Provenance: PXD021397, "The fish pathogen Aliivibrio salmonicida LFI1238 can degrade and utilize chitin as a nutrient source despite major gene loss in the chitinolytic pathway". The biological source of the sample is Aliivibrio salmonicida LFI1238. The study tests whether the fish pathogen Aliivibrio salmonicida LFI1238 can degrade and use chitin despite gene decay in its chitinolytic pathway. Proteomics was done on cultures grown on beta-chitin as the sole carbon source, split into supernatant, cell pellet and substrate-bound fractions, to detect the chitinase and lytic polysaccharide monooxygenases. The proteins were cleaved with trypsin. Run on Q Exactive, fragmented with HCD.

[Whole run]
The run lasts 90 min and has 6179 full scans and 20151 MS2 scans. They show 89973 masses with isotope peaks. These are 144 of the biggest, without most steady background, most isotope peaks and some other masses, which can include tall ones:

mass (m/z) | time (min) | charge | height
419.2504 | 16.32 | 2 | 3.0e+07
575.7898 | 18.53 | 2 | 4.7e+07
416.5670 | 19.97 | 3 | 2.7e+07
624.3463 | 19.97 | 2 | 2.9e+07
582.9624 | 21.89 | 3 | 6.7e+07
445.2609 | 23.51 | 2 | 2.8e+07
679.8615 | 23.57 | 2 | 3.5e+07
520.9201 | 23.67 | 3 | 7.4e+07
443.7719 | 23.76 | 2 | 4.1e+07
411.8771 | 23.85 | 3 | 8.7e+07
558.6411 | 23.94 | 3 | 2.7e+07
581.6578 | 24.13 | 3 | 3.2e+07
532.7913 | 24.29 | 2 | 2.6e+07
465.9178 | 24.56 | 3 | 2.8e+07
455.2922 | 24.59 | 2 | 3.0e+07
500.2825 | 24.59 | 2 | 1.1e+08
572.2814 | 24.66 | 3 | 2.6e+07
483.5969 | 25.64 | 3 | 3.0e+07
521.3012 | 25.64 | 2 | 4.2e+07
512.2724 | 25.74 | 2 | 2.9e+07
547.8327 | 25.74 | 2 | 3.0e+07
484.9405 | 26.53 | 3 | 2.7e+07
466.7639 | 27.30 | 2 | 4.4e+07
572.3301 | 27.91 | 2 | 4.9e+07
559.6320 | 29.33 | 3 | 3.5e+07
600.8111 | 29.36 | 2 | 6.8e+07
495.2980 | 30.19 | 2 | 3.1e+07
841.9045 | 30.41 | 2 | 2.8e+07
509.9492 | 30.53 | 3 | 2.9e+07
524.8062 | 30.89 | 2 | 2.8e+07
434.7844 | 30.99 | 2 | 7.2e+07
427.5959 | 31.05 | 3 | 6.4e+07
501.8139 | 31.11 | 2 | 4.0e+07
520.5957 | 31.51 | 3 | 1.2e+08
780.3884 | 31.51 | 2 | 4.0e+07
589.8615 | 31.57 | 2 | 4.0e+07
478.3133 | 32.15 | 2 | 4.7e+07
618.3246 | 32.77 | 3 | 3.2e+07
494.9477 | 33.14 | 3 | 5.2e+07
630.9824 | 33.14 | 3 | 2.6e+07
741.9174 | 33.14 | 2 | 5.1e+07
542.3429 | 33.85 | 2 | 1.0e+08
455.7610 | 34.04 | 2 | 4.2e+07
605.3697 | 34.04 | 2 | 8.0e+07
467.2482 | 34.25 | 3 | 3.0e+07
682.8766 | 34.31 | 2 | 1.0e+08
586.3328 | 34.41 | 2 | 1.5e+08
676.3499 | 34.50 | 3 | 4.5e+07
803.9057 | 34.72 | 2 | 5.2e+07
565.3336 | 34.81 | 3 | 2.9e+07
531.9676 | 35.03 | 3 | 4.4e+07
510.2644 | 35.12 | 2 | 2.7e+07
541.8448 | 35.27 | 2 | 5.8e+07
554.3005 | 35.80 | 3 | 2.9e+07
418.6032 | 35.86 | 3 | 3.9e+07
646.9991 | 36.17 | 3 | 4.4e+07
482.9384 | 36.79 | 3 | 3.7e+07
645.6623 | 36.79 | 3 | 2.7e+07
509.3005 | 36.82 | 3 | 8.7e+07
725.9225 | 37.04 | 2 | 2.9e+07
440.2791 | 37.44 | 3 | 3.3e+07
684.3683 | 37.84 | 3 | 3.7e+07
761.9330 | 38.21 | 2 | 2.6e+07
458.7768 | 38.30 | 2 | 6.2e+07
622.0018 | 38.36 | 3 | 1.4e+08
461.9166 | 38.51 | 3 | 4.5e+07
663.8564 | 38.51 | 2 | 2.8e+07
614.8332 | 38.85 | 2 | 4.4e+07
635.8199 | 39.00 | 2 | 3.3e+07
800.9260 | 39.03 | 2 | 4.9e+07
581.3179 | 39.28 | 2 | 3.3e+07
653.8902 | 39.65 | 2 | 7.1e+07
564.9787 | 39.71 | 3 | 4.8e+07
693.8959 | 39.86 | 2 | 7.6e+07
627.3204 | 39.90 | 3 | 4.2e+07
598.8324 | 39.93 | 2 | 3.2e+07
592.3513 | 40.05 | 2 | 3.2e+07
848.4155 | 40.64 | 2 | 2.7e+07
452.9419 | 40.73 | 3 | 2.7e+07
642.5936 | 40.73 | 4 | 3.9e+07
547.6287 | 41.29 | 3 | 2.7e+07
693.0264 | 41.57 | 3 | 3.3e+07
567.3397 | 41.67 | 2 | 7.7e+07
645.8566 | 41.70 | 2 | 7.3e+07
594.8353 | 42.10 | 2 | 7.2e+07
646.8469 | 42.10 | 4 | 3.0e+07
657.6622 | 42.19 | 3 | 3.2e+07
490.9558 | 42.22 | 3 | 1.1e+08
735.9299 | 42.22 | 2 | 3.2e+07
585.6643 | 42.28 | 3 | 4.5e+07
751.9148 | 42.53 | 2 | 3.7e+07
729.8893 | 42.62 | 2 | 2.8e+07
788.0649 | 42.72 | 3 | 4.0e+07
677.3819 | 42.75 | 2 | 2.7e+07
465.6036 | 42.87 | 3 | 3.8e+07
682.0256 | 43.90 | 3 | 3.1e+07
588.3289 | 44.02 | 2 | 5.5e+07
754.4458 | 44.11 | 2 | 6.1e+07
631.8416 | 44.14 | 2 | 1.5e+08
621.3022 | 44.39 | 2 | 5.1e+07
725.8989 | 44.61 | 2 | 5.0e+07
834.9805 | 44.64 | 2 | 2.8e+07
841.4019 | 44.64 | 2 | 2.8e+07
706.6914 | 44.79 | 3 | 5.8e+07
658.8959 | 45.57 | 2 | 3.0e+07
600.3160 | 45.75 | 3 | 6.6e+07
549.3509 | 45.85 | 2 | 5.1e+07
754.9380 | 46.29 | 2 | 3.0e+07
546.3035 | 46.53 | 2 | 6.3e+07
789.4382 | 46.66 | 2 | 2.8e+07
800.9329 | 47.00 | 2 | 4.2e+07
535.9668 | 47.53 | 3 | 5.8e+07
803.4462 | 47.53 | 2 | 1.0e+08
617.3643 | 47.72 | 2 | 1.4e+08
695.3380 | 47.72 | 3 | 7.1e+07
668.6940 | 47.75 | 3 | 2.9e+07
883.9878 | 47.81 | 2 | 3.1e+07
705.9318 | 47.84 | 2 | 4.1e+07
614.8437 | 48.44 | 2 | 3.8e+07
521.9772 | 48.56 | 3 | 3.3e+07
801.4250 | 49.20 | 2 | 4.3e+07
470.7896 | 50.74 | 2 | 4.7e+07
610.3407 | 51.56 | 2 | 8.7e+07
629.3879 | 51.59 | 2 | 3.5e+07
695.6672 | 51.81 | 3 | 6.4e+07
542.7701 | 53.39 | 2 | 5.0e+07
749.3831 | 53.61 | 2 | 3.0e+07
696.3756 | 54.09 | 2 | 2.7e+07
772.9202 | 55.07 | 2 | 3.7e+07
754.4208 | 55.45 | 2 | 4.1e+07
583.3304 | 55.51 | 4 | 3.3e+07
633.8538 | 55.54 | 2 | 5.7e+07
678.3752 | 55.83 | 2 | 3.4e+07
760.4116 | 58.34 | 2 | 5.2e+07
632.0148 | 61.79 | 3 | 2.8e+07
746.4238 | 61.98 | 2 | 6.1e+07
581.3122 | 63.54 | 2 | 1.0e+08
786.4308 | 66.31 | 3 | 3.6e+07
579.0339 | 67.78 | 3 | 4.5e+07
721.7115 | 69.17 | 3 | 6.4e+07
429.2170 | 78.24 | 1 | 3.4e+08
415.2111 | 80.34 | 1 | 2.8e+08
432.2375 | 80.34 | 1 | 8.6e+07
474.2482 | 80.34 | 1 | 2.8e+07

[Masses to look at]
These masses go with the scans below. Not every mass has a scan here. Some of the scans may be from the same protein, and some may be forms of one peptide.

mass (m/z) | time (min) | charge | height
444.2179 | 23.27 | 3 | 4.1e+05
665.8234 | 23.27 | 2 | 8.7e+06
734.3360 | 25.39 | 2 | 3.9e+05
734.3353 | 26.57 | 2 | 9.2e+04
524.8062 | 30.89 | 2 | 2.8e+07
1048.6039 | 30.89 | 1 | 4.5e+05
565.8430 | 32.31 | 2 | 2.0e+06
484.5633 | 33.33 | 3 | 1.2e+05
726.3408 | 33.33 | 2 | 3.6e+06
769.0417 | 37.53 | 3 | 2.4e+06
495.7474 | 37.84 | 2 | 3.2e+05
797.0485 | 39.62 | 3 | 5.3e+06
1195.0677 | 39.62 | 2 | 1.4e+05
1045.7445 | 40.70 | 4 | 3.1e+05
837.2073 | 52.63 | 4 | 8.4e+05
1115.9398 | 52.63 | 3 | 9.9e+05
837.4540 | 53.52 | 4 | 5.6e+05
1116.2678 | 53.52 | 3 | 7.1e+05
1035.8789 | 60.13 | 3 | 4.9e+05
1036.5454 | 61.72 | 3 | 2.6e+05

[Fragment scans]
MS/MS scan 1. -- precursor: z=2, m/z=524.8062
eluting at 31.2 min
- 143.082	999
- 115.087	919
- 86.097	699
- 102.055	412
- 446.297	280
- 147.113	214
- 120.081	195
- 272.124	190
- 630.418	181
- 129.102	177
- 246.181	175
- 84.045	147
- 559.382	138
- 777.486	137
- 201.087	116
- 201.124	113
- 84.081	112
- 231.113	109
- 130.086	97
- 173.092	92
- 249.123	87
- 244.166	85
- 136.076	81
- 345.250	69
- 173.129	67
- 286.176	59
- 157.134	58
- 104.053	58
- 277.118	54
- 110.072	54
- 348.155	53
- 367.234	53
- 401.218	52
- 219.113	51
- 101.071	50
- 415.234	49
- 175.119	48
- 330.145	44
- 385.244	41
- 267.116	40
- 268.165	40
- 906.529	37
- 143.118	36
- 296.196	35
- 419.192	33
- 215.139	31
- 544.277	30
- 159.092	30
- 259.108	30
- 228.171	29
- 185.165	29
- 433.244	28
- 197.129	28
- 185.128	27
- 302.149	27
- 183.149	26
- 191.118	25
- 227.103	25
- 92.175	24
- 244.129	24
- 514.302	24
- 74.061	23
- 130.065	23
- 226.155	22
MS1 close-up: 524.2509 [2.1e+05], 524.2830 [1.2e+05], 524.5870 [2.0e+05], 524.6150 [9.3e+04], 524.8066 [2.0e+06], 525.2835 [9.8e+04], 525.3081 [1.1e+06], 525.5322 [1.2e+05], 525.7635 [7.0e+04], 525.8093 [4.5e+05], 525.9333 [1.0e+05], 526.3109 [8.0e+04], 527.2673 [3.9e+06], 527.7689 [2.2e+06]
Peptide call: AAEFAITVVK
Estimated confidence: 0.99
Other candidates: none
Protein: Trigger factor (tig, B6EHK2)
What each peak is:
- 143.082	999 (b2)
- 115.087	919 (a2)
- 86.097	699 (imm. L/I)
- 102.055	412 (imm. E)
- 446.297	280 (y4)
- 147.113	214 (y1)
- 120.081	195 (imm. F)
- 272.124	190 (b3)
- 630.418	181 (y6)
- 129.102	177 (y1-H2O)
- 246.181	175 (y2)
- 84.045	147 (imm. E-H2O)
- 559.382	138 (y5)
- 777.486	137 (y7)
- 201.087	116 (int. AE)
- 201.124	113 (int. TV)
- 84.081	112 (imm. K-NH3)
- 231.113	109 (unassigned)
- 130.086	97 (y1-NH3)
- 173.092	92 (int. AE-CO)
- 249.123	87 (int. EF-CO)
- 244.166	85 (unassigned)
- 136.076	81 (unassigned)
- 345.250	69 (y3)
- 173.129	67 (int. TV-CO)
- 286.176	59 (int. AIT)
- 157.134	58 (int. AI-CO)
- 104.053	58 (unassigned)
- 277.118	54 (int. EF)
- 110.072	54 (unassigned)
- 348.155	53 (int. AEF)
- 367.234	53 (unassigned)
- 401.218	52 (unassigned)
- 219.113	51 (int. FA)
- 101.071	50 (unassigned)
- 415.234	49 (unassigned)
- 175.119	48 (unassigned)
- 330.145	44 (int. AEF-H2O)
- 385.244	41 (int. AITV)
- 267.116	40 (unassigned)
- 268.165	40 (int. AIT-H2O)
- 906.529	37 (y8)
- 143.118	36 (unassigned)
- 296.196	35 (unassigned)
- 419.192	33 (b4)
- 215.139	31 (int. IT)
- 544.277	30 (unassigned)
- 159.092	30 (unassigned)
- 259.108	30 (int. EF-H2O)
- 228.171	29 (y2-H2O)
- 185.165	29 (unassigned)
- 433.244	28 (int. FAIT)
- 197.129	28 (int. IT-H2O)
- 185.128	27 (int. AI)
- 302.149	27 (unassigned)
- 183.149	26 (unassigned)
- 191.118	25 (int. FA-CO)
- 227.103	25 (unassigned)
- 92.175	24 (unassigned)
- 244.129	24 (a3)
- 514.302	24 (unassigned)
- 74.061	23 (imm. T)
- 130.065	23 (unassigned)
- 226.155	22 (unassigned)

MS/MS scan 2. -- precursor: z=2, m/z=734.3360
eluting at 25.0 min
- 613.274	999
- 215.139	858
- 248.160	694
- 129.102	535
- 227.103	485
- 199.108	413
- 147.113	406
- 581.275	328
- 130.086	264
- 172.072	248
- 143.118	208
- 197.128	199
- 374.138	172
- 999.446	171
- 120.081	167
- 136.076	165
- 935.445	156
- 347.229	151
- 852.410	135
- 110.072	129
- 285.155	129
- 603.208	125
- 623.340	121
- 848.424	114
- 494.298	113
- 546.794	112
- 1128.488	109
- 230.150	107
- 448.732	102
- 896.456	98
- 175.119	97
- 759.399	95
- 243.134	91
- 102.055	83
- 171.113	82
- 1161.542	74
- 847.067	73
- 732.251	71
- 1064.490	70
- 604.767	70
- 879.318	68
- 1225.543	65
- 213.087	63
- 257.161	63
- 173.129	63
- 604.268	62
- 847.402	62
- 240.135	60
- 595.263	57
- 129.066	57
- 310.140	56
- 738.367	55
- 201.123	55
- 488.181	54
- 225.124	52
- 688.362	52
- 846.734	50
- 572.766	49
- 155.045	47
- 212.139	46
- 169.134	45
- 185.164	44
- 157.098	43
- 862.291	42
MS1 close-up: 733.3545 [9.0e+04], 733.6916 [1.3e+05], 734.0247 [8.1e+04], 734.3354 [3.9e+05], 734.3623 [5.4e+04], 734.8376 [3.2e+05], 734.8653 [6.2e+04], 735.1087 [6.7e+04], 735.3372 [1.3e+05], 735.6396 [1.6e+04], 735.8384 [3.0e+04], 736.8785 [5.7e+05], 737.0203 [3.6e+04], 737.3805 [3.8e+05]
Peptide call: ELPEM(+15.99)NDEFVTK
Estimated confidence: 0.99
Other candidates: none
Protein: Trigger factor (tig, B6EHK2)
What each peak is:
- 613.274	999 (y10^2)
- 215.139	858 (a2)
- 248.160	694 (y2)
- 129.102	535 (y1-H2O)
- 227.103	485 (int. PE)
- 199.108	413 (int. PE-CO)
- 147.113	406 (y1)
- 581.275	328 (y10-CH4SO^2)
- 130.086	264 (y1-NH3)
- 172.072	248 (unassigned)
- 143.118	208 (unassigned)
- 197.128	199 (unassigned)
- 374.138	172 (int. PEM(+15.99))
- 999.446	171 (y8)
- 120.081	167 (imm. F)
- 136.076	165 (unassigned)
- 935.445	156 (y8-CH4SO)
- 347.229	151 (y3)
- 852.410	135 (y7)
- 110.072	129 (unassigned)
- 285.155	129 (unassigned)
- 603.208	125 (int. PEM(+15.99)ND)
- 623.340	121 (y5)
- 848.424	114 (unassigned)
- 494.298	113 (y4)
- 546.794	112 (unassigned)
- 1128.488	109 (y9)
- 230.150	107 (y2-H2O)
- 448.732	102 (unassigned)
- 896.456	98 (unassigned)
- 175.119	97 (unassigned)
- 759.399	95 (unassigned)
- 243.134	91 (b2)
- 102.055	83 (a1)
- 171.113	82 (unassigned)
- 1161.542	74 (y10-CH4SO)
- 847.067	73 (unassigned)
- 732.251	71 (int. PEM(+15.99)NDE)
- 1064.490	70 (y9-CH4SO)
- 604.767	70 (y10-NH3^2)
- 879.318	68 (unassigned)
- 1225.543	65 (y10)
- 213.087	63 (unassigned)
- 257.161	63 (unassigned)
- 173.129	63 (int. VT-CO)
- 604.268	62 (y10-H2O^2)
- 847.402	62 (unassigned)
- 240.135	60 (unassigned)
- 595.263	57 (unassigned)
- 129.066	57 (unassigned)
- 310.140	56 (unassigned)
- 738.367	55 (y6)
- 201.123	55 (int. VT)
- 488.181	54 (int. PEM(+15.99)N)
- 225.124	52 (b2-H2O)
- 688.362	52 (unassigned)
- 846.734	50 (unassigned)
- 572.766	49 (unassigned)
- 155.045	47 (unassigned)
- 212.139	46 (unassigned)
- 169.134	45 (unassigned)
- 185.164	44 (unassigned)
- 157.098	43 (unassigned)
- 862.291	42 (unassigned)

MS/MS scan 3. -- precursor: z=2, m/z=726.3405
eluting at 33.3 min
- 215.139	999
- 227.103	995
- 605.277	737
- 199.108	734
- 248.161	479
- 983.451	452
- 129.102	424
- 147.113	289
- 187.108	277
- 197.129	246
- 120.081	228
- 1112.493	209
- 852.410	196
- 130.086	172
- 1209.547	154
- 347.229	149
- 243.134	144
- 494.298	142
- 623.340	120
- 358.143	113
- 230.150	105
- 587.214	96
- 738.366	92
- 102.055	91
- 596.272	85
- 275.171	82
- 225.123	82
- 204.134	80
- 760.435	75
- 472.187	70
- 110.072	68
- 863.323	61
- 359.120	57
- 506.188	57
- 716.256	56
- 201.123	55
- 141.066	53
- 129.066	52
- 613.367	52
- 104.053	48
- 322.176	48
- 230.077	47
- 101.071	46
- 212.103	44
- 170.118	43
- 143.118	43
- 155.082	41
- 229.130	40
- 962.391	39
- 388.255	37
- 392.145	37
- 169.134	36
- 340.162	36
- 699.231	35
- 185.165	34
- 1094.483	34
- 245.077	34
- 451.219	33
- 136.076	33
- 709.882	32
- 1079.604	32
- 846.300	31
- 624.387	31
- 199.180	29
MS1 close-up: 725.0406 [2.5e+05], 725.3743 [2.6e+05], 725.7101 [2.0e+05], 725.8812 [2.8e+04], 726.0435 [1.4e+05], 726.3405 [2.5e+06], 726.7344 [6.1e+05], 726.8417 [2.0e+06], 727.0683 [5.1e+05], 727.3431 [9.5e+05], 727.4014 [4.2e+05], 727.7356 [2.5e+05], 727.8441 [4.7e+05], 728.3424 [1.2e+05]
Relative to scan 2, this peptide measures about 15.99 Da lighter. Recurring here: scan 2's b2, y1, y2, y3, y4, y5, y6 and y7. Moved by the same mass, divided by the ion's charge: that scan's y8 to 983.45, y9 to 1112.49, y10 to 1209.55, y10^2 to 605.28.
Peptide call: ELPEMNDEFVTK
Estimated confidence: 0.99
Other candidates: none
Protein: Trigger factor (tig, B6EHK2)
What each peak is:
- 215.139	999 (a2)
- 227.103	995 (int. PE)
- 605.277	737 (y10^2)
- 199.108	734 (int. PE-CO)
- 248.161	479 (y2)
- 983.451	452 (y8)
- 129.102	424 (y1-H2O)
- 147.113	289 (y1)
- 187.108	277 (unassigned)
- 197.129	246 (unassigned)
- 120.081	228 (imm. F)
- 1112.493	209 (y9)
- 852.410	196 (y7)
- 130.086	172 (y1-NH3)
- 1209.547	154 (y10)
- 347.229	149 (y3)
- 243.134	144 (b2)
- 494.298	142 (y4)
- 623.340	120 (y5)
- 358.143	113 (int. PEM)
- 230.150	105 (y2-H2O)
- 587.214	96 (int. PEMND)
- 738.366	92 (y6)
- 102.055	91 (a1)
- 596.272	85 (y10-H2O^2)
- 275.171	82 (unassigned)
- 225.123	82 (b2-H2O)
- 204.134	80 (unassigned)
- 760.435	75 (unassigned)
- 472.187	70 (int. PEMN)
- 110.072	68 (unassigned)
- 863.323	61 (unassigned)
- 359.120	57 (int. NDE)
- 506.188	57 (int. NDEF)
- 716.256	56 (int. PEMNDE)
- 201.123	55 (int. VT)
- 141.066	53 (unassigned)
- 129.066	52 (unassigned)
- 613.367	52 (unassigned)
- 104.053	48 (imm. M)
- 322.176	48 (b3-H2O)
- 230.077	47 (int. ND)
- 101.071	46 (unassigned)
- 212.103	44 (unassigned)
- 170.118	43 (unassigned)
- 143.118	43 (unassigned)
- 155.082	41 (unassigned)
- 229.130	40 (unassigned)
- 962.391	39 (unassigned)
- 388.255	37 (unassigned)
- 392.145	37 (int. DEF)
- 169.134	36 (unassigned)
- 340.162	36 (unassigned)
- 699.231	35 (unassigned)
- 185.165	34 (unassigned)
- 1094.483	34 (y9-H2O)
- 245.077	34 (int. DE)
- 451.219	33 (b4-H2O)
- 136.076	33 (unassigned)
- 709.882	32 (unassigned)
- 1079.604	32 (unassigned)
- 846.300	31 (unassigned)
- 624.387	31 (unassigned)
- 199.180	29 (unassigned)
Probable co-eluting peptide: KLNSAVFPGGQGGPLMHVIAGK (3+, m/z 726.73): 204.13 (y2) | 275.17 (y3) | 388.26 (y4) | 613.37 (b6) | 624.39 (y6) | 760.44 (b7) | 1079.60 (y11)

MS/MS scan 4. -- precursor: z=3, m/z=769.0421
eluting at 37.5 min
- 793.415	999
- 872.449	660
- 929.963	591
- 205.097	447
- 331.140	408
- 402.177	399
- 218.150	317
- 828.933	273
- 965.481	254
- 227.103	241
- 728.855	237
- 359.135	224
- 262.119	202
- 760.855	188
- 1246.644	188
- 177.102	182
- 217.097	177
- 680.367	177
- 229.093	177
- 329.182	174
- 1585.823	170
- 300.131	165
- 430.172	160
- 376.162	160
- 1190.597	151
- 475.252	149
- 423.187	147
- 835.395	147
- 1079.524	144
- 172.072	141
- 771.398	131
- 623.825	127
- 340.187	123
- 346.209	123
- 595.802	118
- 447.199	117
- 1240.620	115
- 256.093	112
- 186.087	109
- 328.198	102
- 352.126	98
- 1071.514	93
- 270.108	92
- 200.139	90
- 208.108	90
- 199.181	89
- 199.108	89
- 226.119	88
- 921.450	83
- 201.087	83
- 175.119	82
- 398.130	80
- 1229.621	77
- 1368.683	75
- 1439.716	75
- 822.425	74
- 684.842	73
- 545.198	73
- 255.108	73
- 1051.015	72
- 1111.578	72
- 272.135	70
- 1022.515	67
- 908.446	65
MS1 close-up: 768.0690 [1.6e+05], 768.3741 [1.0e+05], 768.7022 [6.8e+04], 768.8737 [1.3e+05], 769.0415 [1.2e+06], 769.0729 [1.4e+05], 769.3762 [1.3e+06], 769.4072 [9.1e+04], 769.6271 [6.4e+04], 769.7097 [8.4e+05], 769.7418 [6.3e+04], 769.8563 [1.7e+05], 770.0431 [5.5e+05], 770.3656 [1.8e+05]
Peptide call: FGGNADSAPELPRELFEEQAK
Estimated confidence: 0.99
Other candidates: none
Protein: Trigger factor (tig, B6EHK2)
What each peak is:
- 793.415	999 (y13^2)
- 872.449	660 (y15^2)
- 929.963	591 (y16^2)
- 205.097	447 (b2)
- 331.140	408 (unassigned)
- 402.177	399 (unassigned)
- 218.150	317 (y2)
- 828.933	273 (y14^2)
- 965.481	254 (y17^2)
- 227.103	241 (int. PE)
- 728.855	237 (unassigned)
- 359.135	224 (b4-NH3)
- 262.119	202 (b3)
- 760.855	188 (unassigned)
- 1246.644	188 (y10)
- 177.102	182 (a2)
- 217.097	177 (unassigned)
- 680.367	177 (y11^2)
- 229.093	177 (int. GGN)
- 329.182	174 (y3-NH3)
- 1585.823	170 (y13)
- 300.131	165 (int. GGNA)
- 430.172	160 (b5-NH3)
- 376.162	160 (b4)
- 1190.597	151 (unassigned)
- 475.252	149 (y4)
- 423.187	147 (unassigned)
- 835.395	147 (unassigned)
- 1079.524	144 (y20^2)
- 172.072	141 (int. GN)
- 771.398	131 (unassigned)
- 623.825	127 (y10^2)
- 340.187	123 (int. PEL)
- 346.209	123 (y3)
- 595.802	118 (unassigned)
- 447.199	117 (b5)
- 1240.620	115 (unassigned)
- 256.093	112 (unassigned)
- 186.087	109 (int. NA)
- 328.198	102 (y3-H2O)
- 352.126	98 (unassigned)
- 1071.514	93 (unassigned)
- 270.108	92 (unassigned)
- 200.139	90 (y2-H2O)
- 208.108	90 (unassigned)
- 199.181	89 (unassigned)
- 199.108	89 (int. PE-CO)
- 226.119	88 (unassigned)
- 921.450	83 (y16-NH3^2)
- 201.087	83 (unassigned)
- 175.119	82 (unassigned)
- 398.130	80 (unassigned)
- 1229.621	77 (y10-NH3)
- 1368.683	75 (unassigned)
- 1439.716	75 (unassigned)
- 822.425	74 (unassigned)
- 684.842	73 (unassigned)
- 545.198	73 (b6-NH3)
- 255.108	73 (unassigned)
- 1051.015	72 (y19^2)
- 1111.578	72 (unassigned)
- 272.135	70 (unassigned)
- 1022.515	67 (unassigned)
- 908.446	65 (unassigned)

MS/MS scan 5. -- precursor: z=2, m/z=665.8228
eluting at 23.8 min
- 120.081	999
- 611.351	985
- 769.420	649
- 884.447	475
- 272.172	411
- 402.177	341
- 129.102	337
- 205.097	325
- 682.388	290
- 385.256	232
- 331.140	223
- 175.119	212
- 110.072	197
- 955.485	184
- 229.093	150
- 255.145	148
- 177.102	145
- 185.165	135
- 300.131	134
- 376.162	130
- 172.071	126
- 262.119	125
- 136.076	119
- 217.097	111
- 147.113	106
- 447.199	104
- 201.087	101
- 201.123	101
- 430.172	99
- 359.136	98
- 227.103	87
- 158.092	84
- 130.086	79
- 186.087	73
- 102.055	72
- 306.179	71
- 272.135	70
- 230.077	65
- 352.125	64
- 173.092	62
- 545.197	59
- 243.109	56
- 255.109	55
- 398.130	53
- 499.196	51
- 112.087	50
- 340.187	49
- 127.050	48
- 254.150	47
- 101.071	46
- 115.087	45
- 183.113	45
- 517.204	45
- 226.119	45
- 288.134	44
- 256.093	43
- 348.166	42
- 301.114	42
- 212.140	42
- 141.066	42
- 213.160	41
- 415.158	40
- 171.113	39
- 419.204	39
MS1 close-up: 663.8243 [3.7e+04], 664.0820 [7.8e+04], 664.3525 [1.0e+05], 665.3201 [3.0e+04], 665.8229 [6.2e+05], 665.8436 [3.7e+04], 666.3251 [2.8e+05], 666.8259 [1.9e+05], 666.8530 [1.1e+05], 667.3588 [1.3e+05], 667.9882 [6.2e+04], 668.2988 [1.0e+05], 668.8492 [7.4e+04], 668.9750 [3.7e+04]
Compared with scan 4, the neutral mass is about 974.47 Da lighter. The peaks in common include scan 4's b2, b3, b4 and b5. Moved by the same mass: scan 4's y10 to 272.17 (y2 here), y13 to 611.35 (y5 here).
Peptide call: FGGNADSAPELPR
Estimated confidence: 0.99
Other candidates: none
Protein: Trigger factor (tig, B6EHK2)
What each peak is:
- 120.081	999 (imm. F)
- 611.351	985 (y5)
- 769.420	649 (y7)
- 884.447	475 (y8)
- 272.172	411 (y2)
- 402.177	341 (unassigned)
- 129.102	337 (unassigned)
- 205.097	325 (b2)
- 682.388	290 (y6)
- 385.256	232 (y3)
- 331.140	223 (unassigned)
- 175.119	212 (y1)
- 110.072	197 (unassigned)
- 955.485	184 (y9)
- 229.093	150 (int. GGN)
- 255.145	148 (y2-NH3)
- 177.102	145 (a2)
- 185.165	135 (unassigned)
- 300.131	134 (int. GGNA)
- 376.162	130 (b4)
- 172.071	126 (int. GN)
- 262.119	125 (b3)
- 136.076	119 (unassigned)
- 217.097	111 (unassigned)
- 147.113	106 (unassigned)
- 447.199	104 (b5)
- 201.087	101 (unassigned)
- 201.123	101 (unassigned)
- 430.172	99 (b5-NH3)
- 359.136	98 (b4-NH3)
- 227.103	87 (int. PE)
- 158.092	84 (y1-NH3)
- 130.086	79 (unassigned)
- 186.087	73 (int. NA)
- 102.055	72 (imm. E)
- 306.179	71 (unassigned)
- 272.135	70 (unassigned)
- 230.077	65 (unassigned)
- 352.125	64 (unassigned)
- 173.092	62 (unassigned)
- 545.197	59 (b6-NH3)
- 243.109	56 (int. GNA)
- 255.109	55 (unassigned)
- 398.130	53 (unassigned)
- 499.196	51 (unassigned)
- 112.087	50 (imm. R-NH3)
- 340.187	49 (int. PEL)
- 127.050	48 (unassigned)
- 254.150	47 (unassigned)
- 101.071	46 (unassigned)
- 115.087	45 (unassigned)
- 183.113	45 (unassigned)
- 517.204	45 (unassigned)
- 226.119	45 (unassigned)
- 288.134	44 (unassigned)
- 256.093	43 (unassigned)
- 348.166	42 (a4)
- 301.114	42 (int. NAD)
- 212.140	42 (unassigned)
- 141.066	42 (unassigned)
- 213.160	41 (unassigned)
- 415.158	40 (unassigned)
- 171.113	39 (unassigned)
- 419.204	39 (a5)

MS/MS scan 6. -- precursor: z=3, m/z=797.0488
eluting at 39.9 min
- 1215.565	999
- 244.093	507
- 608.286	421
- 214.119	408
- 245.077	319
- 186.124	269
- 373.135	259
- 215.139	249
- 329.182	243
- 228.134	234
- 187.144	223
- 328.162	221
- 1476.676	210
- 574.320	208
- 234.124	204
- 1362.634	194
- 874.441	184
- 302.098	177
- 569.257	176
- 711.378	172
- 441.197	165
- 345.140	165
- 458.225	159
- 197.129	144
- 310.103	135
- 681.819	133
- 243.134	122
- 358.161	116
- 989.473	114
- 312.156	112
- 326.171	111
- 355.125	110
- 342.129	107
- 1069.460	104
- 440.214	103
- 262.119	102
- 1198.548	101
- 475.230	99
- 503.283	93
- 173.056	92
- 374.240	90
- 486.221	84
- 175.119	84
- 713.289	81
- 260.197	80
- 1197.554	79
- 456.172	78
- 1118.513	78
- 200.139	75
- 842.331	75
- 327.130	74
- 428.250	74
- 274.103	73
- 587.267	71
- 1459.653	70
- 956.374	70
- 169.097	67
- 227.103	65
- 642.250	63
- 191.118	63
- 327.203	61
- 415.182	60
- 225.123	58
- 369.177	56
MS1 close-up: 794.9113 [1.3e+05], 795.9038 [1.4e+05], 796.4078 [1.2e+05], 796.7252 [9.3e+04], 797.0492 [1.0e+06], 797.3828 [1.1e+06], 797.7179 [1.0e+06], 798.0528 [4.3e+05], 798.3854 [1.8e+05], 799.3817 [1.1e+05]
Peptide call: AGDELTINVNFPEDYHAENLK
Estimated confidence: 0.99
Other candidates: none
Protein: Trigger factor (tig, B6EHK2)
What each peak is:
- 1215.565	999 (y10)
- 244.093	507 (b3)
- 608.286	421 (y10^2)
- 214.119	408 (int. NV)
- 245.077	319 (int. DE)
- 186.124	269 (int. NV-CO)
- 373.135	259 (b4)
- 215.139	249 (int. LT)
- 329.182	243 (int. TIN)
- 228.134	234 (int. IN)
- 187.144	223 (int. LT-CO)
- 328.162	221 (int. NVN)
- 1476.676	210 (y12)
- 574.320	208 (y5)
- 234.124	204 (int. NF-CO)
- 1362.634	194 (y11)
- 874.441	184 (y7)
- 302.098	177 (int. GDE)
- 569.257	176 (b6-H2O)
- 711.378	172 (y6)
- 441.197	165 (unassigned)
- 345.140	165 (a4)
- 458.225	159 (a5)
- 197.129	144 (int. LT-H2O)
- 310.103	135 (unassigned)
- 681.819	133 (y11^2)
- 243.134	122 (int. EL)
- 358.161	116 (int. DEL)
- 989.473	114 (y8)
- 312.156	112 (unassigned)
- 326.171	111 (unassigned)
- 355.125	110 (b4-H2O)
- 342.129	107 (int. PED)
- 1069.460	104 (unassigned)
- 440.214	103 (unassigned)
- 262.119	102 (int. NF)
- 1198.548	101 (y10-NH3)
- 475.230	99 (int. NVNF)
- 503.283	93 (y4)
- 173.056	92 (int. GD)
- 374.240	90 (y3)
- 486.221	84 (b5)
- 175.119	84 (unassigned)
- 713.289	81 (int. PEDYHA)
- 260.197	80 (y2)
- 1197.554	79 (y10-H2O)
- 456.172	78 (unassigned)
- 1118.513	78 (y9)
- 200.139	75 (int. IN-CO)
- 842.331	75 (unassigned)
- 327.130	74 (unassigned)
- 428.250	74 (int. TINV)
- 274.103	73 (unassigned)
- 587.267	71 (b6)
- 1459.653	70 (y12-NH3)
- 956.374	70 (unassigned)
- 169.097	67 (unassigned)
- 227.103	65 (int. PE)
- 642.250	63 (int. PEDYH)
- 191.118	63 (unassigned)
- 327.203	61 (int. INV)
- 415.182	60 (int. GDEL)
- 225.123	58 (int. EL-H2O)
- 369.177	56 (unassigned)

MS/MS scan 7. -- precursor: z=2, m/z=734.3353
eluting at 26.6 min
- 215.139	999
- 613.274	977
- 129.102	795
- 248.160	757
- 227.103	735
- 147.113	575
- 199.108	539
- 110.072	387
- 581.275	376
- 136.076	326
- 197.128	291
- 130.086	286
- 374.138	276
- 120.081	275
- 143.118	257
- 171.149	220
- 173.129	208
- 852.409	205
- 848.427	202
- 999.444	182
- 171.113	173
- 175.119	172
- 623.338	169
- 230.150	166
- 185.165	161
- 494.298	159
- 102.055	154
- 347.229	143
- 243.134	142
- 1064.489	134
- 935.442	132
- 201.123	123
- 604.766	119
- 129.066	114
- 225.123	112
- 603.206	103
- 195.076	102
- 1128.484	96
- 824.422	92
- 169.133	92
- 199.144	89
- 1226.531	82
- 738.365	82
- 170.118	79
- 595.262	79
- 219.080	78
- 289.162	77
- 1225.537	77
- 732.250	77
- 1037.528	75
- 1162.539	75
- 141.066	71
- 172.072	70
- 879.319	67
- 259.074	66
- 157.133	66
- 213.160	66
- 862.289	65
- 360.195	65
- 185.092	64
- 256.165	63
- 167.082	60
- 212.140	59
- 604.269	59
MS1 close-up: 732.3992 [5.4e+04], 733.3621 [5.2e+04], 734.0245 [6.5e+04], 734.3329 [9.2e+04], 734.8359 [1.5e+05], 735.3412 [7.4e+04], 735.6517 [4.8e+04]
The same precursor as scan 2, but 2 min later. The peaks in common include that scan's y4, y5, y6, y7, y8, y9, y10 and y10^2.
Peptide call: ELPEM(+15.99)NDEFVTK
Estimated confidence: 0.99
Other candidates: none
Protein: Trigger factor (tig, B6EHK2)
What each peak is:
- 215.139	999 (a2)
- 613.274	977 (y10^2)
- 129.102	795 (y1-H2O)
- 248.160	757 (y2)
- 227.103	735 (int. PE)
- 147.113	575 (y1)
- 199.108	539 (int. PE-CO)
- 110.072	387 (unassigned)
- 581.275	376 (y10-CH4SO^2)
- 136.076	326 (unassigned)
- 197.128	291 (unassigned)
- 130.086	286 (y1-NH3)
- 374.138	276 (int. PEM(+15.99))
- 120.081	275 (imm. F)
- 143.118	257 (unassigned)
- 171.149	220 (unassigned)
- 173.129	208 (int. VT-CO)
- 852.409	205 (y7)
- 848.427	202 (unassigned)
- 999.444	182 (y8)
- 171.113	173 (unassigned)
- 175.119	172 (unassigned)
- 623.338	169 (y5)
- 230.150	166 (y2-H2O)
- 185.165	161 (unassigned)
- 494.298	159 (y4)
- 102.055	154 (a1)
- 347.229	143 (y3)
- 243.134	142 (b2)
- 1064.489	134 (y9-CH4SO)
- 935.442	132 (y8-CH4SO)
- 201.123	123 (int. VT)
- 604.766	119 (y10-NH3^2)
- 129.066	114 (unassigned)
- 225.123	112 (b2-H2O)
- 603.206	103 (int. PEM(+15.99)ND)
- 195.076	102 (unassigned)
- 1128.484	96 (y9)
- 824.422	92 (unassigned)
- 169.133	92 (unassigned)
- 199.144	89 (unassigned)
- 1226.531	82 (y10 isotope)
- 738.365	82 (y6)
- 170.118	79 (unassigned)
- 595.262	79 (unassigned)
- 219.080	78 (unassigned)
- 289.162	77 (unassigned)
- 1225.537	77 (y10)
- 732.250	77 (int. PEM(+15.99)NDE)
- 1037.528	75 (unassigned)
- 1162.539	75 (unassigned)
- 141.066	71 (unassigned)
- 172.072	70 (unassigned)
- 879.319	67 (unassigned)
- 259.074	66 (unassigned)
- 157.133	66 (unassigned)
- 213.160	66 (unassigned)
- 862.289	65 (unassigned)
- 360.195	65 (unassigned)
- 185.092	64 (unassigned)
- 256.165	63 (unassigned)
- 167.082	60 (unassigned)
- 212.140	59 (unassigned)
- 604.269	59 (y10-H2O^2)

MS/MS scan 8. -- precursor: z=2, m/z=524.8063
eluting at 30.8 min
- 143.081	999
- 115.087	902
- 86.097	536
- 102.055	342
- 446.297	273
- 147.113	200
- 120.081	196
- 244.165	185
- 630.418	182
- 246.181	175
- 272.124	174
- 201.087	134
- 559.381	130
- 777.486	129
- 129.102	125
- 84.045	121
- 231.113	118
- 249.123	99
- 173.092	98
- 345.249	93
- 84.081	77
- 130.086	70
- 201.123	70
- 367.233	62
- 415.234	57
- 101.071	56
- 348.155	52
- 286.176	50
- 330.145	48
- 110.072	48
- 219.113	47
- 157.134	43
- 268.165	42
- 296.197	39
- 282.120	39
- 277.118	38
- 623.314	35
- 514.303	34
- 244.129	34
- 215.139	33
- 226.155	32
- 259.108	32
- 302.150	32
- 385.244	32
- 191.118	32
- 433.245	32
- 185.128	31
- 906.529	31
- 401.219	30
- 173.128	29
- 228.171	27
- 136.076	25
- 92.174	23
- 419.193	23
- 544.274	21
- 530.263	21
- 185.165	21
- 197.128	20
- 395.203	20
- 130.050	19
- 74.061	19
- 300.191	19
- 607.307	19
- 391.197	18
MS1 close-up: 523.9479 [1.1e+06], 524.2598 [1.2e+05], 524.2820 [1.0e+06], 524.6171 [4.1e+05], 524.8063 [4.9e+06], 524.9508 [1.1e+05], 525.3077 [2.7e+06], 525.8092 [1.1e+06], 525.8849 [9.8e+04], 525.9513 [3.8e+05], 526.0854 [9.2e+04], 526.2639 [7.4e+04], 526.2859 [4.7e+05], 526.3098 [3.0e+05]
The same precursor as scan 1 and at about the same time. Recurring here: that scan's y1, y2, y3, y4, y5, y6, y7 and y8.
Peptide call: AAEFAITVVK
Estimated confidence: 0.99
Other candidates: none
Protein: Trigger factor (tig, B6EHK2)
What each peak is:
- 143.081	999 (b2)
- 115.087	902 (a2)
- 86.097	536 (imm. L/I)
- 102.055	342 (imm. E)
- 446.297	273 (y4)
- 147.113	200 (y1)
- 120.081	196 (imm. F)
- 244.165	185 (unassigned)
- 630.418	182 (y6)
- 246.181	175 (y2)
- 272.124	174 (b3)
- 201.087	134 (int. AE)
- 559.381	130 (y5)
- 777.486	129 (y7)
- 129.102	125 (y1-H2O)
- 84.045	121 (imm. E-H2O)
- 231.113	118 (unassigned)
- 249.123	99 (int. EF-CO)
- 173.092	98 (int. AE-CO)
- 345.249	93 (y3)
- 84.081	77 (imm. K-NH3)
- 130.086	70 (y1-NH3)
- 201.123	70 (int. TV)
- 367.233	62 (unassigned)
- 415.234	57 (unassigned)
- 101.071	56 (unassigned)
- 348.155	52 (int. AEF)
- 286.176	50 (int. AIT)
- 330.145	48 (int. AEF-H2O)
- 110.072	48 (unassigned)
- 219.113	47 (int. FA)
- 157.134	43 (int. AI-CO)
- 268.165	42 (int. AIT-H2O)
- 296.197	39 (unassigned)
- 282.120	39 (unassigned)
- 277.118	38 (int. EF)
- 623.314	35 (unassigned)
- 514.303	34 (unassigned)
- 244.129	34 (a3)
- 215.139	33 (int. IT)
- 226.155	32 (unassigned)
- 259.108	32 (int. EF-H2O)
- 302.150	32 (unassigned)
- 385.244	32 (int. AITV)
- 191.118	32 (int. FA-CO)
- 433.245	32 (int. FAIT)
- 185.128	31 (int. AI)
- 906.529	31 (y8)
- 401.219	30 (unassigned)
- 173.128	29 (int. TV-CO)
- 228.171	27 (y2-H2O)
- 136.076	25 (unassigned)
- 92.174	23 (unassigned)
- 419.193	23 (b4)
- 544.274	21 (unassigned)
- 530.263	21 (unassigned)
- 185.165	21 (unassigned)
- 197.128	20 (int. IT-H2O)
- 395.203	20 (unassigned)
- 130.050	19 (unassigned)
- 74.061	19 (imm. T)
- 300.191	19 (int. TVV)
- 607.307	19 (unassigned)
- 391.197	18 (a4)
Probable co-eluting peptide: SGHIEVIQVTFDPK (3+, m/z 523.95): 244.17 (y2) | 282.12 (b3) | 395.20 (b4) | 607.31 (y5) | 623.31 (b6)

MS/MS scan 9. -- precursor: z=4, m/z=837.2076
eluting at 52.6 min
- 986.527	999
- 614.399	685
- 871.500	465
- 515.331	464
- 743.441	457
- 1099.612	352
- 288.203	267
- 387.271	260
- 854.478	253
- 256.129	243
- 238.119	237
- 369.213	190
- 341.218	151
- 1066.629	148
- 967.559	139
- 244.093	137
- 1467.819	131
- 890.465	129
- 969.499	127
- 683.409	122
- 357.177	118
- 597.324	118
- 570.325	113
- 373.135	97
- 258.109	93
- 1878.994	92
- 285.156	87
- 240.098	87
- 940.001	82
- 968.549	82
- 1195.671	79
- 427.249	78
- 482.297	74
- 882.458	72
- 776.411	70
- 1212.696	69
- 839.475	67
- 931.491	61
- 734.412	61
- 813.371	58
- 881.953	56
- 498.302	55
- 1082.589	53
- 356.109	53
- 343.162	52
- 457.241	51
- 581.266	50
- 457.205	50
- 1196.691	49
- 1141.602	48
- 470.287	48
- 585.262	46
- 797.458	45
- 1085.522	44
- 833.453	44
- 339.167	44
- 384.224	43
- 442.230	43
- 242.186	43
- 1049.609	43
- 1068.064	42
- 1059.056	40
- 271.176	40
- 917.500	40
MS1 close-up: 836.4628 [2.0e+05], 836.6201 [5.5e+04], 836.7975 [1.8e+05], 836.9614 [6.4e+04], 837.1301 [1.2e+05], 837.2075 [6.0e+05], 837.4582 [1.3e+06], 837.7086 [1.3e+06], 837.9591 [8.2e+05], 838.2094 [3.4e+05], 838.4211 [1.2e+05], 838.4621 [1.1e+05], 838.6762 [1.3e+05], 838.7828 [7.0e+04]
Peptide call: IKEQAINGLVEQNNIDVPSALIDQEVQVLR
Estimated confidence: 0.99
Other candidates: none
Protein: Trigger factor (tig, B6EHK2)
What each peak is:
- 986.527	999 (y8)
- 614.399	685 (y5)
- 871.500	465 (y7)
- 515.331	464 (y4)
- 743.441	457 (y6)
- 1099.612	352 (y9)
- 288.203	267 (y2)
- 387.271	260 (y3)
- 854.478	253 (b8)
- 256.129	243 (int. PSA)
- 238.119	237 (int. PSA-H2O)
- 369.213	190 (int. PSAL)
- 341.218	151 (int. QVL)
- 1066.629	148 (b10)
- 967.559	139 (b9)
- 244.093	137 (int. DQ)
- 1467.819	131 (y13)
- 890.465	129 (b16^2)
- 969.499	127 (y8-NH3)
- 683.409	122 (b6)
- 357.177	118 (int. VEQ)
- 597.324	118 (int. PSALID)
- 570.325	113 (b5)
- 373.135	97 (int. DQE)
- 258.109	93 (int. EQ)
- 1878.994	92 (b17)
- 285.156	87 (int. ING)
- 240.098	87 (int. EQ-H2O)
- 940.001	82 (b17^2)
- 968.549	82 (unassigned)
- 1195.671	79 (b11)
- 427.249	78 (y7-H2O^2)
- 482.297	74 (int. PSALI)
- 882.458	72 (b16-NH3^2 isotope)
- 776.411	70 (b14^2)
- 1212.696	69 (y10)
- 839.475	67 (unassigned)
- 931.491	61 (b17-NH3^2)
- 734.412	61 (y13^2)
- 813.371	58 (unassigned)
- 881.953	56 (b16-NH3^2)
- 498.302	55 (y4-NH3)
- 1082.589	53 (y9-NH3)
- 356.109	53 (unassigned)
- 343.162	52 (int. NID)
- 457.241	51 (int. KEQA)
- 581.266	50 (unassigned)
- 457.205	50 (int. NNID)
- 1196.691	49 (unassigned)
- 1141.602	48 (unassigned)
- 470.287	48 (unassigned)
- 585.262	46 (unassigned)
- 797.458	45 (b7)
- 1085.522	44 (unassigned)
- 833.453	44 (unassigned)
- 339.167	44 (int. VEQ-H2O)
- 384.224	43 (int. NGLV)
- 442.230	43 (int. EQAI)
- 242.186	43 (b2)
- 1049.609	43 (b10-NH3)
- 1068.064	42 (unassigned)
- 1059.056	40 (b20-NH3^2)
- 271.176	40 (y2-NH3)
- 917.500	40 (unassigned)

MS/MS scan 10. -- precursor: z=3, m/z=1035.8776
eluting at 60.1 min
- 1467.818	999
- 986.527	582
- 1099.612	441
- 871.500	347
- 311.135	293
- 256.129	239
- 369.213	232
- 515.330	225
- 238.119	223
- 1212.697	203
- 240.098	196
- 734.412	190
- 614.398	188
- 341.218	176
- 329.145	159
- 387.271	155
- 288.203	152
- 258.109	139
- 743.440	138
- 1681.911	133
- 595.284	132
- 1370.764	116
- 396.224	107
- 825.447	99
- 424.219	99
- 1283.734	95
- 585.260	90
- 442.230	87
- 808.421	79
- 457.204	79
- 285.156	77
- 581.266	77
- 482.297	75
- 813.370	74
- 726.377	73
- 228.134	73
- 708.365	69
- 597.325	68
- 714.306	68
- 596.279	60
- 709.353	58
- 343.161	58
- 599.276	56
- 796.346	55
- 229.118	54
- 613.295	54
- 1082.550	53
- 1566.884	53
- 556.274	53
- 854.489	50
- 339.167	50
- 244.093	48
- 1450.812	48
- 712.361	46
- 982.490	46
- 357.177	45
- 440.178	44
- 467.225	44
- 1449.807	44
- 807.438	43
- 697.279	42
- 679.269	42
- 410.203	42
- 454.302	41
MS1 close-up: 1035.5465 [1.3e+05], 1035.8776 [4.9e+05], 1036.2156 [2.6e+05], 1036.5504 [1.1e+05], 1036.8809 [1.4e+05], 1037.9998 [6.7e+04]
Peptide call: EQAINGLVEQNNIDVPSALIDQEVQVLR via the M+1 peak
Estimated confidence: 0.70
Other candidates: EQAINGLVEQN(+0.98)NIDVPSALIDQEVQVLR - 0.15; EQAINGLVEQNN(+0.98)IDVPSALIDQEVQVLR - 0.10
A deamidated peptide is hard to tell from a heavier isotope of the unmodified one.
Protein: Trigger factor (tig, B6EHK2)
What each peak is for the first candidate:
- 1467.818	999 (y13)
- 986.527	582 (y8)
- 1099.612	441 (y9)
- 871.500	347 (y7)
- 311.135	293 (b3-H2O)
- 256.129	239 (int. PSA)
- 369.213	232 (int. PSAL)
- 515.330	225 (y4)
- 238.119	223 (int. PSA-H2O)
- 1212.697	203 (y10)
- 240.098	196 (b2-H2O)
- 734.412	190 (y13^2)
- 614.398	188 (y5)
- 341.218	176 (int. QVL)
- 329.145	159 (b3)
- 387.271	155 (y3)
- 288.203	152 (y2)
- 258.109	139 (b2)
- 743.440	138 (y6)
- 1681.911	133 (y15)
- 595.284	132 (b6-H2O)
- 1370.764	116 (y12)
- 396.224	107 (unassigned)
- 825.447	99 (b8)
- 424.219	99 (b4-H2O)
- 1283.734	95 (y11)
- 585.260	90 (unassigned)
- 442.230	87 (b4)
- 808.421	79 (b8-NH3)
- 457.204	79 (int. NNID)
- 285.156	77 (int. ING)
- 581.266	77 (unassigned)
- 482.297	75 (int. PSALI)
- 813.370	74 (unassigned)
- 726.377	73 (b7)
- 228.134	73 (int. IN)
- 708.365	69 (b7-H2O)
- 597.325	68 (int. PSALID)
- 714.306	68 (unassigned)
- 596.279	60 (unassigned)
- 709.353	58 (b7-NH3)
- 343.161	58 (int. NID)
- 599.276	56 (unassigned)
- 796.346	55 (unassigned)
- 229.118	54 (int. VE)
- 613.295	54 (b6)
- 1082.550	53 (b10)
- 1566.884	53 (y14)
- 556.274	53 (b5)
- 854.489	50 (unassigned)
- 339.167	50 (int. VEQ-H2O)
- 244.093	48 (int. DQ)
- 1450.812	48 (y13-H2O isotope)
- 712.361	46 (unassigned)
- 982.490	46 (unassigned)
- 357.177	45 (int. VEQ)
- 440.178	44 (unassigned)
- 467.225	44 (unassigned)
- 1449.807	44 (y13-H2O)
- 807.438	43 (b8-H2O)
- 697.279	42 (unassigned)
- 679.269	42 (unassigned)
- 410.203	42 (unassigned)
- 454.302	41 (unassigned)

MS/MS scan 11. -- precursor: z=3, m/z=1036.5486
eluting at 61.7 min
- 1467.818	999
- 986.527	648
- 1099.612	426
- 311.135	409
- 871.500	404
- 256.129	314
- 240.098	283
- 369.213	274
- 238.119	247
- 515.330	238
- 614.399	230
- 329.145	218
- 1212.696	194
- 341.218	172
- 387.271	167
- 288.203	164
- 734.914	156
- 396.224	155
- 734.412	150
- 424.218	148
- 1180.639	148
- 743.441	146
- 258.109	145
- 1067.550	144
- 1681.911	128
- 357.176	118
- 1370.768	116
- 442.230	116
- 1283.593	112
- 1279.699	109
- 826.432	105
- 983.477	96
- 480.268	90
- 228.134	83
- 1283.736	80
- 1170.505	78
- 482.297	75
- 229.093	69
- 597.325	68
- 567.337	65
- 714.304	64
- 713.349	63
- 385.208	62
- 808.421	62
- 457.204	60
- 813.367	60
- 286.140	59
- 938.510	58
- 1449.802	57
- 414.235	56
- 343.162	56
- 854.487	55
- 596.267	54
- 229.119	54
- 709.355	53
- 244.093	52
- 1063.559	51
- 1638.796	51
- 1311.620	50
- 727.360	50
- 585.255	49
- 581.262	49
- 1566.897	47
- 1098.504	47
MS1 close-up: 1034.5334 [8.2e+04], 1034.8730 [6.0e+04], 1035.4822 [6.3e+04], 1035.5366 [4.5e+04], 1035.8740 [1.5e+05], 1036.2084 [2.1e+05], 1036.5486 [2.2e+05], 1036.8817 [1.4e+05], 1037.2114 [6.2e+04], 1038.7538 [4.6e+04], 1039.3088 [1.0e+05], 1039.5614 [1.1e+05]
Peptide call: EQAIN(+0.98)GLVEQNNIDVPSALIDQEVQVLR via the M+2 peak
Estimated confidence: 0.90
Other candidates: none
Protein: Trigger factor (tig, B6EHK2)
What each peak is:
- 1467.818	999 (y13)
- 986.527	648 (y8)
- 1099.612	426 (y9)
- 311.135	409 (b3-H2O)
- 871.500	404 (y7)
- 256.129	314 (int. PSA)
- 240.098	283 (b2-H2O)
- 369.213	274 (int. PSAL)
- 238.119	247 (int. PSA-H2O)
- 515.330	238 (y4)
- 614.399	230 (y5)
- 329.145	218 (b3)
- 1212.696	194 (y10)
- 341.218	172 (int. QVL)
- 387.271	167 (y3)
- 288.203	164 (y2)
- 734.914	156 (y13^2 isotope)
- 396.224	155 (unassigned)
- 734.412	150 (y13^2)
- 424.218	148 (b4-H2O)
- 1180.639	148 (unassigned)
- 743.441	146 (y6)
- 258.109	145 (b2)
- 1067.550	144 (unassigned)
- 1681.911	128 (y15)
- 357.176	118 (int. VEQ)
- 1370.768	116 (y12)
- 442.230	116 (b4)
- 1283.593	112 (unassigned)
- 1279.699	109 (unassigned)
- 826.432	105 (b8)
- 983.477	96 (unassigned)
- 480.268	90 (unassigned)
- 228.134	83 (int. NI)
- 1283.736	80 (y11)
- 1170.505	78 (unassigned)
- 482.297	75 (int. PSALI)
- 229.093	69 (int. NN)
- 597.325	68 (int. PSALID)
- 567.337	65 (unassigned)
- 714.304	64 (unassigned)
- 713.349	63 (unassigned)
- 385.208	62 (int. N(+0.98)GLV)
- 808.421	62 (b8-H2O)
- 457.204	60 (int. NNID)
- 813.367	60 (unassigned)
- 286.140	59 (int. IN(+0.98)G)
- 938.510	58 (unassigned)
- 1449.802	57 (y13-H2O)
- 414.235	56 (a4)
- 343.162	56 (int. NID)
- 854.487	55 (unassigned)
- 596.267	54 (b6-H2O)
- 229.119	54 (int. IN(+0.98))
- 709.355	53 (b7-H2O)
- 244.093	52 (int. DQ)
- 1063.559	51 (unassigned)
- 1638.796	51 (b15)
- 1311.620	50 (b12)
- 727.360	50 (b7)
- 585.255	49 (unassigned)
- 581.262	49 (unassigned)
- 1566.897	47 (y14)
- 1098.504	47 (unassigned)

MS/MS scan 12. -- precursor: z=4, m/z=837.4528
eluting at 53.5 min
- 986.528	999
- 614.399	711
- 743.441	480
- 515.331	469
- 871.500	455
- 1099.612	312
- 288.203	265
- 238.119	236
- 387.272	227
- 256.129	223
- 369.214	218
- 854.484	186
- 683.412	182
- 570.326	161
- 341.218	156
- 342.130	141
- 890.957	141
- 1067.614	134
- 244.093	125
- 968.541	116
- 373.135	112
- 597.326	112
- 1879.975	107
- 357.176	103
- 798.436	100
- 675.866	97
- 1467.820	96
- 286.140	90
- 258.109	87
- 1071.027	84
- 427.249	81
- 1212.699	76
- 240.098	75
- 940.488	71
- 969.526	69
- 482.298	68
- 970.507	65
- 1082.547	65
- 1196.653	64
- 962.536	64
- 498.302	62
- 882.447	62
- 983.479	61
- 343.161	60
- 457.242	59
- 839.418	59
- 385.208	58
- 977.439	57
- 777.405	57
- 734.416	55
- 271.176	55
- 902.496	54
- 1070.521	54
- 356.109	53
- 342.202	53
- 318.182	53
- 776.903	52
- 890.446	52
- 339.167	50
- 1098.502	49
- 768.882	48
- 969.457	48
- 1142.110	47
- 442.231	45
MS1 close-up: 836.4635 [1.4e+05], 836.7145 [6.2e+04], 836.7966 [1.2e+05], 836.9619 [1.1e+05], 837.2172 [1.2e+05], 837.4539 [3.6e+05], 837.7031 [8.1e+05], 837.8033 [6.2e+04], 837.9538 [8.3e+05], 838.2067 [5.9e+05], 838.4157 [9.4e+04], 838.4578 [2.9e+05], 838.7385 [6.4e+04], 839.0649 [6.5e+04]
Against scan 9, the neutral mass is about 0.98 Da heavier. Recurring here: that scan's y5, y6, y7, y8, y9, y10, y13 and y13^2. Shifted by that mass, divided by the ion's charge: that scan's b7 to 798.44, b9 to 968.54, b10 to 1067.61, b11 to 1196.65, b14^2 to 776.90.
Peptide call: IKEQAIN(+0.98)GLVEQNNIDVPSALIDQEVQVLR
Estimated confidence: 0.98
Other candidates: none
Protein: Trigger factor (tig, B6EHK2)
What each peak is:
- 986.528	999 (y8)
- 614.399	711 (y5)
- 743.441	480 (y6)
- 515.331	469 (y4)
- 871.500	455 (y7)
- 1099.612	312 (y9)
- 288.203	265 (y2)
- 238.119	236 (int. PSA-H2O)
- 387.272	227 (y3)
- 256.129	223 (int. PSA)
- 369.214	218 (int. PSAL)
- 854.484	186 (unassigned)
- 683.412	182 (b6)
- 570.326	161 (b5)
- 341.218	156 (int. QVL)
- 342.130	141 (unassigned)
- 890.957	141 (b16^2)
- 1067.614	134 (b10)
- 244.093	125 (int. DQ)
- 968.541	116 (b9)
- 373.135	112 (int. DQE)
- 597.326	112 (int. PSALID)
- 1879.975	107 (b17)
- 357.176	103 (int. VEQ)
- 798.436	100 (b7)
- 675.866	97 (unassigned)
- 1467.820	96 (y13)
- 286.140	90 (int. IN(+0.98)G)
- 258.109	87 (int. EQ)
- 1071.027	84 (unassigned)
- 427.249	81 (y7-H2O^2)
- 1212.699	76 (y10)
- 240.098	75 (int. EQ-H2O)
- 940.488	71 (b17^2)
- 969.526	69 (unassigned)
- 482.298	68 (int. PSALI)
- 970.507	65 (unassigned)
- 1082.547	65 (unassigned)
- 1196.653	64 (b11)
- 962.536	64 (unassigned)
- 498.302	62 (y4-NH3)
- 882.447	62 (b16-NH3^2)
- 983.479	61 (unassigned)
- 343.161	60 (int. NID)
- 457.242	59 (int. KEQA)
- 839.418	59 (unassigned)
- 385.208	58 (int. N(+0.98)GLV)
- 977.439	57 (unassigned)
- 777.405	57 (b14^2 isotope)
- 734.416	55 (y13^2)
- 271.176	55 (y2-NH3)
- 902.496	54 (unassigned)
- 1070.521	54 (unassigned)
- 356.109	53 (unassigned)
- 342.202	53 (int. LVE)
- 318.182	53 (unassigned)
- 776.903	52 (b14^2)
- 890.446	52 (unassigned)
- 339.167	50 (int. VEQ-H2O)
- 1098.502	49 (unassigned)
- 768.882	48 (unassigned)
- 969.457	48 (unassigned)
- 1142.110	47 (unassigned)
- 442.231	45 (int. EQAI)

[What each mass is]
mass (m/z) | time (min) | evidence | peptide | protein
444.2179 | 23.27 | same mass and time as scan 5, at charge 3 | FGGNADSAPELPR | tig
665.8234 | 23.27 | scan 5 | FGGNADSAPELPR | tig
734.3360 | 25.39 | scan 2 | ELPEM(+15.99)NDEFVTK | tig
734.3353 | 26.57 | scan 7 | ELPEM(+15.99)NDEFVTK | tig
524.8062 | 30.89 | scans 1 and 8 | AAEFAITVVK | tig
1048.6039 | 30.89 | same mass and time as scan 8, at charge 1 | AAEFAITVVK | tig
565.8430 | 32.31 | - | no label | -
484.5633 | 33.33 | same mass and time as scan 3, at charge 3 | ELPEMNDEFVTK | tig
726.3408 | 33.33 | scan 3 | ELPEMNDEFVTK | tig
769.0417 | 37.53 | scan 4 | FGGNADSAPELPRELFEEQAK | tig
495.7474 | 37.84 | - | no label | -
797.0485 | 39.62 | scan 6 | AGDELTINVNFPEDYHAENLK | tig
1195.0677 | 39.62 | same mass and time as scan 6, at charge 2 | AGDELTINVNFPEDYHAENLK | tig
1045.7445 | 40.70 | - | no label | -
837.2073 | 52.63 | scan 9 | IKEQAINGLVEQNNIDVPSALIDQEVQVLR | tig
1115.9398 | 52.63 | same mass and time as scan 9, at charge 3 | IKEQAINGLVEQNNIDVPSALIDQEVQVLR | tig
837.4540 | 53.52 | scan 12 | IKEQAIN(+0.98)GLVEQNNIDVPSALIDQEVQVLR | tig
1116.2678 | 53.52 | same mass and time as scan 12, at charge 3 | IKEQAIN(+0.98)GLVEQNNIDVPSALIDQEVQVLR | tig
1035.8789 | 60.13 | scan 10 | EQAINGLVEQNNIDVPSALIDQEVQVLR via the M+1 peak (uncertain) | tig
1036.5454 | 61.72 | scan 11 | EQAIN(+0.98)GLVEQNNIDVPSALIDQEVQVLR via the M+2 peak | tig

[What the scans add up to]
- Scans 1, 2, 3, 4, 5, 6, 7, 8, 9, 10, 11 and 12: 7 peptides of Trigger factor (tig, B6EHK2). These scans cover residues 207-227, 230-239, 244-255, 285-314 and 321-341 of its 432 residues.